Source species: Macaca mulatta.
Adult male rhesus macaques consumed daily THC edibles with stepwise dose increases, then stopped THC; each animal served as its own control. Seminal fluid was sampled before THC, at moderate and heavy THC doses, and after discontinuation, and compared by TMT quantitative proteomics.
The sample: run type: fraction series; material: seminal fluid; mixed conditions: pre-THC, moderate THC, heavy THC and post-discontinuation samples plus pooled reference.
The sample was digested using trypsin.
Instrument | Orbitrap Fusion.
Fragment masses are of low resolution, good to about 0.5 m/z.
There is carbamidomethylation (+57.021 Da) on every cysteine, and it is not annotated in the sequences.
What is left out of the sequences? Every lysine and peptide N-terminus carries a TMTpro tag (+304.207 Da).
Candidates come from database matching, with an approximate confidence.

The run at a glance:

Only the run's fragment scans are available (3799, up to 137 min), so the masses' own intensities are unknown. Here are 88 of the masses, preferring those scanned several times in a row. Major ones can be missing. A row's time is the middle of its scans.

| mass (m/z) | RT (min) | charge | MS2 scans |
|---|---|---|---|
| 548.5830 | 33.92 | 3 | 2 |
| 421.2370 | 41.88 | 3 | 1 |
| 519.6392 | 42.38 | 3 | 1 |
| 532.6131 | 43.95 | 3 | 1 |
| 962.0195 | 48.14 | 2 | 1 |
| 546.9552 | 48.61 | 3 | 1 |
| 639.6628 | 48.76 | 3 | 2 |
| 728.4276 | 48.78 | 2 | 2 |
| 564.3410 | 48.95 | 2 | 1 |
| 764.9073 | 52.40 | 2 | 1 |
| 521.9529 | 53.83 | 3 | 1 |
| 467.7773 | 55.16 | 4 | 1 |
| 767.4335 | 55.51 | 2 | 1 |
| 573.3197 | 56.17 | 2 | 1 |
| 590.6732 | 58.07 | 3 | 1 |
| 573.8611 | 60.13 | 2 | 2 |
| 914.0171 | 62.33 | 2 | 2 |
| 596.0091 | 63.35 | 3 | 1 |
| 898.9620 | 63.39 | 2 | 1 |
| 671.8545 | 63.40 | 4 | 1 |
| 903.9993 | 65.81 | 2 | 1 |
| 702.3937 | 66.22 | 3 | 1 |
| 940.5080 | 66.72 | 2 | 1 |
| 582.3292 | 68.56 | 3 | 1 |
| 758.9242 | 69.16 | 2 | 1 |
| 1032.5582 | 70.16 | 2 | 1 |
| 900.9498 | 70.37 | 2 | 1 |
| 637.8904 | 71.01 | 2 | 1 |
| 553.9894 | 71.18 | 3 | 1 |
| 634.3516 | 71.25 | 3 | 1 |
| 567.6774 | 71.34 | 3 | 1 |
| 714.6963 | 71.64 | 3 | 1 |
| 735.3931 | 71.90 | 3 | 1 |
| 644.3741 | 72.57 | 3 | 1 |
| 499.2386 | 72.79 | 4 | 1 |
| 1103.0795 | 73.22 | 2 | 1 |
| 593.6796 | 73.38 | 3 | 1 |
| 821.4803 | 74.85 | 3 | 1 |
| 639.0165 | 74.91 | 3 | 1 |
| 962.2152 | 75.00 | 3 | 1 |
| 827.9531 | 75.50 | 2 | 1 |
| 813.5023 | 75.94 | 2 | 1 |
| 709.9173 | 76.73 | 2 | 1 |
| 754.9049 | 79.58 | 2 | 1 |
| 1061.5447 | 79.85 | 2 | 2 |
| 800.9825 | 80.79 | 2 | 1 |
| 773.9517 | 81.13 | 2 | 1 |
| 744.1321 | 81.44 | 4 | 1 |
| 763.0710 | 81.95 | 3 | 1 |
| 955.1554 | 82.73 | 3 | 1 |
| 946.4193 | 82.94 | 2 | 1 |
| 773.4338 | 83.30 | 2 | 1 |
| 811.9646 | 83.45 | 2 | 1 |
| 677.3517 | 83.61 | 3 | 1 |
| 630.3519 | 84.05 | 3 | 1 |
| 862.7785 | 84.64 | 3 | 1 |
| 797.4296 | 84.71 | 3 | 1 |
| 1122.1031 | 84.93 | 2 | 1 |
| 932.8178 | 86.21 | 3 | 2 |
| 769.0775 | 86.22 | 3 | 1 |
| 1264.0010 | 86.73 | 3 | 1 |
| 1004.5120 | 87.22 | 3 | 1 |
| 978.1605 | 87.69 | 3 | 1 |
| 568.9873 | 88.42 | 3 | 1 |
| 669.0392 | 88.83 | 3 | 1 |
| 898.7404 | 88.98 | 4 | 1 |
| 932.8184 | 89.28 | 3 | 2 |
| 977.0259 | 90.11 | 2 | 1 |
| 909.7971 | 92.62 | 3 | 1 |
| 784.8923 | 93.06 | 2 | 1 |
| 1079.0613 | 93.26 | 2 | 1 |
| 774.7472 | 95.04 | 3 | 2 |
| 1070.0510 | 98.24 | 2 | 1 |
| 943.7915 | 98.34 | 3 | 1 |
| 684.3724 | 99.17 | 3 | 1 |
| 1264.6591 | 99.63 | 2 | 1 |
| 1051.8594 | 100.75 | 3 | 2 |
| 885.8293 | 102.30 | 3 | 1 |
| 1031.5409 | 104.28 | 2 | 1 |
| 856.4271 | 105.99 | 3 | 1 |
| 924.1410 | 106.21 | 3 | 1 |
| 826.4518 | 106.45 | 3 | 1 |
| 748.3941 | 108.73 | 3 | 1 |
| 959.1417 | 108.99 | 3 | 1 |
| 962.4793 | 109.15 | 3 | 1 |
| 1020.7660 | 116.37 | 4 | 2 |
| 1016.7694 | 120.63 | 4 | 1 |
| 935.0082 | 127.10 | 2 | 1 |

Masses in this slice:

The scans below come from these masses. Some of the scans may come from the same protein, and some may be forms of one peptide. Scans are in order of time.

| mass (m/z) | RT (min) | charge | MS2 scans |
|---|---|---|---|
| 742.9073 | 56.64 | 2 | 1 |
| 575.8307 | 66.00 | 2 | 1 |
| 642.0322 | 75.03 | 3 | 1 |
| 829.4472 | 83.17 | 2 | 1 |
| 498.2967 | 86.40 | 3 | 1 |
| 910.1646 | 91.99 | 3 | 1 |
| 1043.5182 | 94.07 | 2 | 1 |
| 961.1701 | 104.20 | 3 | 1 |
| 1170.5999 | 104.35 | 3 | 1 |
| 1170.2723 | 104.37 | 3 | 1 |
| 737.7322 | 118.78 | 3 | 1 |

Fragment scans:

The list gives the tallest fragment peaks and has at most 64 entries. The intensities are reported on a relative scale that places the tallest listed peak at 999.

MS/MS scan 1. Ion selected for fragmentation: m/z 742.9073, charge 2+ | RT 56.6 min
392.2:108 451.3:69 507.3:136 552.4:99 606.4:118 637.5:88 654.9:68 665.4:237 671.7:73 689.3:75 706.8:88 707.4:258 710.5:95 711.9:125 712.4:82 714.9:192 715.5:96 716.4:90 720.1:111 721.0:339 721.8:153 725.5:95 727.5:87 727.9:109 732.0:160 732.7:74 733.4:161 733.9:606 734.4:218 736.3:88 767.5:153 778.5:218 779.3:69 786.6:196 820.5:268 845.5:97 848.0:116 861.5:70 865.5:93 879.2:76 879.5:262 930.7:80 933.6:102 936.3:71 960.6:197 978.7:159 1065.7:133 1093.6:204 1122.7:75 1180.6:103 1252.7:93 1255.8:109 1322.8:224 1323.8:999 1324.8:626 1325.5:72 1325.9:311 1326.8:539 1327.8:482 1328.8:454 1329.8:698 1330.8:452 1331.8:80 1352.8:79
Fragment ions: y1 = 451.3 | y3 = 665.4 | y6 = 978.7 | y7 = 1093.6 | b1 = 392.2 | b2 = 507.3 | b4 = 733.4 | b5 = 820.5 | y6-H2O = 960.6 | prec-H2O^2 = 733.9
Call: SDPESVDK
Est. probability: 95%
Source protein: E3 ubiquitin-protein ligase PDZRN3 (PDZRN3, F7E732)

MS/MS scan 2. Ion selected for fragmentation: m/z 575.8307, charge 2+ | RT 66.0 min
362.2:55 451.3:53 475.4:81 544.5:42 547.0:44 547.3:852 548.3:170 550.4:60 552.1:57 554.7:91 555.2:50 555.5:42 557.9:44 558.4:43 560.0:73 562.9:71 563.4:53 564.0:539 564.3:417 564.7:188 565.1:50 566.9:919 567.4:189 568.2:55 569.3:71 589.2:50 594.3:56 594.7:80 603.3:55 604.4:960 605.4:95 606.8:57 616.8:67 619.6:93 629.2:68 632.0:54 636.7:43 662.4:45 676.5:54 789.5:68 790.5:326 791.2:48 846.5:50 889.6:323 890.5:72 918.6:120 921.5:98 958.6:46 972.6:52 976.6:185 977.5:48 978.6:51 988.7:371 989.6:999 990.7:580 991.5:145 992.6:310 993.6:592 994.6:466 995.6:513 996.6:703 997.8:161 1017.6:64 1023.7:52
Fragment ions: y4 = 547.3 | y5 = 676.5 | y6 = 789.5 | b1 = 362.2 | b2 = 475.4 | b3 = 604.4 | b4 = 790.5 | b5 = 889.6 | b6 = 976.6 | b6-H2O = 958.6 | prec-H2O^2 = 566.9 | y4 iso1 = 548.3 | b3 iso1 = 605.4 | b5 iso1 = 890.5 | b6 iso1 = 977.5
Call: GLEWVSR
Est. probability: 99%
Source protein: IGHV3-124*01 (IGHV3-124, A0AA48P8F9)

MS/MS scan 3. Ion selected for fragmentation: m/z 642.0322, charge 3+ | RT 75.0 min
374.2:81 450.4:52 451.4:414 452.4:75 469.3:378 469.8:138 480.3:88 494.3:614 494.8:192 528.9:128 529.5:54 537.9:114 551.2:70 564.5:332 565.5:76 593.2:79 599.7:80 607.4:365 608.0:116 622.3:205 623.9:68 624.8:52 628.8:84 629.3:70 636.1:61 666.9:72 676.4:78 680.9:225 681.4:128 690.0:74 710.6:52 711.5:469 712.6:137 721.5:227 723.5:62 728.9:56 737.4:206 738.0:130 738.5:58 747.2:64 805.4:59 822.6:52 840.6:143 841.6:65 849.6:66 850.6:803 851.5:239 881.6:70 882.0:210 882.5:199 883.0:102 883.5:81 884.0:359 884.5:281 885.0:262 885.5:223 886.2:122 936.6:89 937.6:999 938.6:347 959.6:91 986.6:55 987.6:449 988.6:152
Fragment ions: y1 = 451.4 | y2 = 564.5 | y3 = 711.5 | y4 = 840.6 | y5 = 937.6 | y5^2 = 469.3 | y6^2 = 537.9 | b3 = 622.3 | b4 = 721.5 | b5 = 850.6 | b6 = 987.6 | b6^2 = 494.3 | b8^2 = 607.4 | b9^2 = 680.9 | b10^2 = 737.4 | y4-H2O = 822.6 | y6-H2O^2 = 528.9 | y1 iso1 = 452.4 | y2 iso1 = 565.5 | y3 iso1 = 712.6 | y4 iso1 = 841.6 | b5 iso1 = 851.5 | y5 iso1 = 938.6 | b6 iso1 = 988.6
Call: SMVVEHPEFLK
Est. probability: 99%
Source protein: Gelsolin (GSN, F7HP21)

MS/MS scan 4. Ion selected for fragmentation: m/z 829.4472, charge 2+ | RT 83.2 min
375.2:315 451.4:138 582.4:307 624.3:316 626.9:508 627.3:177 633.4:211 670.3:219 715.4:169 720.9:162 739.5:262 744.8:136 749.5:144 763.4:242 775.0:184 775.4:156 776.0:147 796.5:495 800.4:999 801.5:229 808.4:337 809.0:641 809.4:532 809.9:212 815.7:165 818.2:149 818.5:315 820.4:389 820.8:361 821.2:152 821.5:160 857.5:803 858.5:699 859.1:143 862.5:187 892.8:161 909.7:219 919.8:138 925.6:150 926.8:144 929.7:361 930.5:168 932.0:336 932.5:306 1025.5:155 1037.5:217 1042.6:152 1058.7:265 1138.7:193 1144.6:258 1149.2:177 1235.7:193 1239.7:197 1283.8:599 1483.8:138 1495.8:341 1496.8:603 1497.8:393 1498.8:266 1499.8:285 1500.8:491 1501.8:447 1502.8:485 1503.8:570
Fragment ions: y3 = 375.2 | y6 = 749.5 | y7 = 862.5 | y8 = 1025.5 | y9 = 1138.7 | y10 = 1239.7 | b3 = 633.4 | b4 = 796.5 | b5 = 909.7 | b6 = 1037.5 | b8 = 1283.8 | b10 = 1483.8 | prec-H2O^2 = 820.4
Call: NTLYLQMDSLR
Est. probability: 99%
Source protein: IGHV3-124*01 (IGHV3-124, A0AA48P8F9)

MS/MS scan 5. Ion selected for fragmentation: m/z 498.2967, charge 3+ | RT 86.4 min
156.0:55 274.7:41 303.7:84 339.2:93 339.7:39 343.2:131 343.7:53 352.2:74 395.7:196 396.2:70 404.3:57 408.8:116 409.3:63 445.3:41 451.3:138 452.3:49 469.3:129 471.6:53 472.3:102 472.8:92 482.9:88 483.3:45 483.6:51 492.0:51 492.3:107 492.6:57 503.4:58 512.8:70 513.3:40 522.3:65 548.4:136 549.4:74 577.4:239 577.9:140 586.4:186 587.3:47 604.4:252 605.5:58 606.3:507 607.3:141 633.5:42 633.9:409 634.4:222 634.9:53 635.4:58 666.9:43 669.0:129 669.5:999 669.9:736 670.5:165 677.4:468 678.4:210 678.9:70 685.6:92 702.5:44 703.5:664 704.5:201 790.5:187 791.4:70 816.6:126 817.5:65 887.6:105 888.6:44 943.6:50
Fragment ions: y1 = 451.3 | y2 = 548.4 | y2^2 = 274.7 | y4 = 702.5 | y5^2 = 395.7 | b5^2 = 396.2 | prec-H2O^3 = 492.3 | y1 iso1 = 452.3
Call: GERGSPGPK
Est. probability: 35%
Source protein: Collagen type XVIII alpha 1 chain (COL18A1, F7GIS1), if the peptide is right

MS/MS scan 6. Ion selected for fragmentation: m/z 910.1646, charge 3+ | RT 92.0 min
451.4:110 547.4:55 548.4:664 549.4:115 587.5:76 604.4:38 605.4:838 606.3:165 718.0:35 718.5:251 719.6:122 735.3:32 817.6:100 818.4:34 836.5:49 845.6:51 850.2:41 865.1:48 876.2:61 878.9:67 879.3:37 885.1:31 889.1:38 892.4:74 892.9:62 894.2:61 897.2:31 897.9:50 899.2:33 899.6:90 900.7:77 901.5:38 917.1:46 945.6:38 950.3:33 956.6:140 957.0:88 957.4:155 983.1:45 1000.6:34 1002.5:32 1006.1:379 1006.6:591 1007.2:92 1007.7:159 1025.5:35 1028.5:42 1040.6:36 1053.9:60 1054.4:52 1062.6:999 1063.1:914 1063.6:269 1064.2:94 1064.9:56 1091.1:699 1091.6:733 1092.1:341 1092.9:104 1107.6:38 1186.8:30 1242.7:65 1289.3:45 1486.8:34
Fragment ions: y1 = 451.4 | y2 = 548.4 | y3 = 605.4 | y4 = 718.5 | y5 = 817.6 | y6 = 945.6 | y11 = 1486.8 | b14^2 = 892.4 | b15^2 = 956.6 | b16^2 = 1006.1 | b17^2 = 1062.6 | b18^2 = 1091.1 | y3-H2O = 587.5 | y2 iso1 = 549.4 | y3 iso1 = 606.3 | y4 iso1 = 719.6 | y5 iso1 = 818.4
Call: VHVSEEGAEPEAMLQVLGPK
Est. probability: 90%
Source protein: Gelsolin (GSN, F7HP21)

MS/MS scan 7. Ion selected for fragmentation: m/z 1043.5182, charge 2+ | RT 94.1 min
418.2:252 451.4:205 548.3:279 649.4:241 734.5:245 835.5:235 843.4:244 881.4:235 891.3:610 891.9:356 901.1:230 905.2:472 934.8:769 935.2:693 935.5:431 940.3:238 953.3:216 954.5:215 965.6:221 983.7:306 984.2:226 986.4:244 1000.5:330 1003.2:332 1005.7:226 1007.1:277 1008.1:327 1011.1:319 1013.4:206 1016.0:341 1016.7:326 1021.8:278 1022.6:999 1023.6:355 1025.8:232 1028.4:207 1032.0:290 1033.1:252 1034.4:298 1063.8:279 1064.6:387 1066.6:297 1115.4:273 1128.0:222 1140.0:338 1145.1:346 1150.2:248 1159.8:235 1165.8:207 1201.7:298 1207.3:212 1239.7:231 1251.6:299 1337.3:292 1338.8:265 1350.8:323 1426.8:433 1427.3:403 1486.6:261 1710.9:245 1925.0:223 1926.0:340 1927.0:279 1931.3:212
Fragment ions: y3 = 418.2 | y9 = 1022.6 | y11 = 1251.6 | y12 = 1350.8 | y15 = 1710.9 | b3 = 649.4 | b5 = 835.5 | b7 = 1064.6 | prec-H2O^2 = 1034.4 | y9 iso1 = 1023.6
Call: ACLSVNDAFVTGEWGR
Est. probability: 40%
Source protein: Peroxiredoxin-5 (PRDX5, A0A1D5QKF7), if the peptide is right

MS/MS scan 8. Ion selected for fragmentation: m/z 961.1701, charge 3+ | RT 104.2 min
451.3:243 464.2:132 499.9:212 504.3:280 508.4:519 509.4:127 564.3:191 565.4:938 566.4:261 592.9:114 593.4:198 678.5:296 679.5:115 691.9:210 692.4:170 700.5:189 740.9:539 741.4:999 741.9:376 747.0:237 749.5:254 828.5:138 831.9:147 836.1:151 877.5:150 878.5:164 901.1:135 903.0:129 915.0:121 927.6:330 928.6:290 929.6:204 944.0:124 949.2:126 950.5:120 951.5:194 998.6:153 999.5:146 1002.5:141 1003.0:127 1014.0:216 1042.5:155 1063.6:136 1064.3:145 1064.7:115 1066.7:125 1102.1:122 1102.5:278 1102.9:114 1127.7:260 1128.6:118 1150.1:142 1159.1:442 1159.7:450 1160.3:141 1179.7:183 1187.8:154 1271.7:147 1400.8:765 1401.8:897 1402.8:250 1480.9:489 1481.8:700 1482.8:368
Fragment ions: y1 = 451.3 | y2 = 508.4 | y3 = 565.4 | y4 = 678.5 | y5 = 749.5 | y6 = 878.5 | y11 = 1480.9 | y11^2 = 740.9 | y14^2 = 877.5 | b2 = 504.3 | b4 = 700.5 | b5 = 828.5 | b6 = 927.6 | b7 = 998.6 | b8 = 1127.7 | b10 = 1271.7 | b11 = 1400.8 | b17^2 = 1066.7 | b18^2 = 1102.1 | b11-H2O^2 = 691.9 | y2 iso1 = 509.4 | y3 iso1 = 566.4 | y4 iso1 = 679.5 | b8 iso1 = 1128.6
Call: AQPVQVAEGSEPDGFWEALGGK isolated at M+1
Est. probability: 50%
Source protein: Gelsolin (GSN, F7HP21), if the peptide is right

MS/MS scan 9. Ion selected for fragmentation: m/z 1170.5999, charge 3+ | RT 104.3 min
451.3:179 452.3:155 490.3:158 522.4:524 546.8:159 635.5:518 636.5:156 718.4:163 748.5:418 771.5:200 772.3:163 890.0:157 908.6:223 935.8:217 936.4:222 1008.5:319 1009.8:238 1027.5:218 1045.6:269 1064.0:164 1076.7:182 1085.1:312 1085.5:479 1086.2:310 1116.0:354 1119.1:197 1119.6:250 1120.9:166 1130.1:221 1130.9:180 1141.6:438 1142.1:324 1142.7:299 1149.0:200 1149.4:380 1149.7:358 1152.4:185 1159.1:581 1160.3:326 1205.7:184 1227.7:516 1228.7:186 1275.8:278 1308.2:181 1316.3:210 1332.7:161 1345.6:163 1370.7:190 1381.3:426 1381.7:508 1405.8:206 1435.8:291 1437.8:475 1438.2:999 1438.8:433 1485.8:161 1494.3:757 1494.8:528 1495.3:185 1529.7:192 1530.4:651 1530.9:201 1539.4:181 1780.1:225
Fragment ions: y1 = 451.3 | y2 = 522.4 | y3 = 635.5 | y4 = 748.5 | y6 = 1009.8 | y8 = 1227.7 | y21^2 = 1370.7 | y25^2 = 1539.4 | b5 = 771.5 | b6 = 908.6 | b7^2 = 490.3 | b8^2 = 546.8 | b9 = 1205.7 | b11 = 1435.8 | b11^2 = 718.4 | b14 = 1780.1 | b17^2 = 1085.5 | b18^2 = 1142.1 | b21^2 = 1308.2 | b22^2 = 1381.7 | b23^2 = 1438.2 | b24^2 = 1494.8 | b25^2 = 1530.4 | b17-H2O^2 = 1076.7 | b24-H2O^2 = 1485.8 | y3 iso1 = 636.5 | y8 iso1 = 1228.7
Call: QPAAVHALIDDTQN(+0.98)CDDIAM(+15.99)NFIIAK
Est. probability: 45%
Runners-up: QPAAVHALIDDTQNCDDIAM(+15.99)N(+0.98)FIIAK (20%); QPAAVHALIDDTQ(+0.98)NCDDIAM(+15.99)NFIIAK (15%)
Too few site-determining ions to place the modification firmly.
Source protein: Exostosin-like 2 (EXTL2, A0A5F8AMM9), if the peptide is right

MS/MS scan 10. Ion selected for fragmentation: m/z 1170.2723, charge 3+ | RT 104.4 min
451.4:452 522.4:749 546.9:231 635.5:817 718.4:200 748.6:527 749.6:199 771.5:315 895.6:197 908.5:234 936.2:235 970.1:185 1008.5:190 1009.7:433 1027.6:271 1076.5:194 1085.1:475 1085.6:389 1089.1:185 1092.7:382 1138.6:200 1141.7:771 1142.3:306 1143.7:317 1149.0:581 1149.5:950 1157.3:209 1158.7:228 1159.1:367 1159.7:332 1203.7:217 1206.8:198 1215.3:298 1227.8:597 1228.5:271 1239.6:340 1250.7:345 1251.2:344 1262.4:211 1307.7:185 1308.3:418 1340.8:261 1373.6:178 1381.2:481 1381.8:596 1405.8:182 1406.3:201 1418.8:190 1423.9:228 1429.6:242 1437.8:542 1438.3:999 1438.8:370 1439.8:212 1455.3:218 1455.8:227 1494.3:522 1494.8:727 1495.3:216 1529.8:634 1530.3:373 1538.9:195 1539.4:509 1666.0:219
Fragment ions: y1 = 451.4 | y2 = 522.4 | y3 = 635.5 | y4 = 748.6 | y5 = 895.6 | y6 = 1009.7 | y8 = 1227.8 | y9 = 1340.8 | y10 = 1455.8 | y25^2 = 1538.9 | b5 = 771.5 | b6 = 908.5 | b8 = 1092.7 | b8^2 = 546.9 | b11^2 = 718.4 | b15^2 = 970.1 | b16^2 = 1027.6 | b17^2 = 1085.1 | b18^2 = 1141.7 | b20^2 = 1250.7 | b21^2 = 1307.7 | b22^2 = 1381.2 | b23^2 = 1437.8 | b24^2 = 1494.3 | b25^2 = 1529.8 | y7-H2O = 1138.6 | b11-NH3 = 1418.8 | y4 iso1 = 749.6
Call: QPAAVHALIDDTQNCDDIAM(+15.99)NFIIAK
Est. probability: 99%
Source protein: Exostosin-like 2 (EXTL2, A0A5F8AMM9)

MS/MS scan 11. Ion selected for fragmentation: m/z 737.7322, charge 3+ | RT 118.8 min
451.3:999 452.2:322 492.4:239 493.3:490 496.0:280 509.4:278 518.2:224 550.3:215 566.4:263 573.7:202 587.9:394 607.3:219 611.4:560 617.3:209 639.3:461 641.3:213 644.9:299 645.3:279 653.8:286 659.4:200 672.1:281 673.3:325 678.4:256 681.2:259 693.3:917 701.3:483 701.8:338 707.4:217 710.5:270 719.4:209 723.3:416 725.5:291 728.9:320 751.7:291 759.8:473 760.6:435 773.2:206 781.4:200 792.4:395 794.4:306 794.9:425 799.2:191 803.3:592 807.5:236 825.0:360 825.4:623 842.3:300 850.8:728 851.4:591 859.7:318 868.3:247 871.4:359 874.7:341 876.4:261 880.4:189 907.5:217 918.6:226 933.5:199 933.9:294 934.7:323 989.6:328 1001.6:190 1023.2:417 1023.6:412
Fragment ions: y4 = 493.3 | y6 = 693.3 | y7 = 792.4 | y14^2 = 781.4 | b5 = 876.4 | b6 = 989.6 | b9^2 = 653.8 | b10^2 = 710.5 | b11^2 = 759.8 | b12^2 = 803.3 | b14^2 = 933.5
Call: ETDLLLDDSLVSIFGNR
Est. probability: 90%
Source protein: Peroxiredoxin-5 (PRDX5, A0A1D5QKF7)

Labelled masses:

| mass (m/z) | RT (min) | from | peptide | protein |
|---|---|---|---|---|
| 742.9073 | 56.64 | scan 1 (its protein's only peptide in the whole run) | SDPESVDK | PDZRN3 (rests on one peptide) |
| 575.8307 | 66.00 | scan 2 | GLEWVSR | IGHV3-124 |
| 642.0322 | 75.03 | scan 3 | SMVVEHPEFLK | GSN |
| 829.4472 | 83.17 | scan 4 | NTLYLQMDSLR | IGHV3-124 |
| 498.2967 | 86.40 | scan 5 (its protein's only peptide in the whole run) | GERGSPGPK (only a guess) | COL18A1, if the peptide is right (rests on one peptide) |
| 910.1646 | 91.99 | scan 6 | VHVSEEGAEPEAMLQVLGPK | GSN |
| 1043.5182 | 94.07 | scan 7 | ACLSVNDAFVTGEWGR (only a guess) | PRDX5, if the peptide is right |
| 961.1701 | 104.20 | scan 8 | AQPVQVAEGSEPDGFWEALGGK isolated at M+1 (only a guess) | GSN, if the peptide is right |
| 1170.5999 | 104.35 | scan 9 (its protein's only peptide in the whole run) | QPAAVHALIDDTQN(+0.98)CDDIAM(+15.99)NFIIAK (only a guess) | EXTL2, if the peptide is right (rests on one peptide) |
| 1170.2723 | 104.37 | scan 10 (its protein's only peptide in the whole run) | QPAAVHALIDDTQNCDDIAM(+15.99)NFIIAK | EXTL2 (rests on one peptide) |
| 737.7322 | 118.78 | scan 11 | ETDLLLDDSLVSIFGNR | PRDX5 |

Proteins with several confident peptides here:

- Scans 2 and 4: 2 peptides of IGHV3-124*01 (IGHV3-124, A0AA48P8F9). These scans cover residues 63-69 and 95-105 of its 116 residues.
- Scans 3 and 6: 2 peptides of Gelsolin (GSN, F7HP21). These scans cover residues 78-88 and 285-304 of its 809 residues. Scan 8 may belong here too.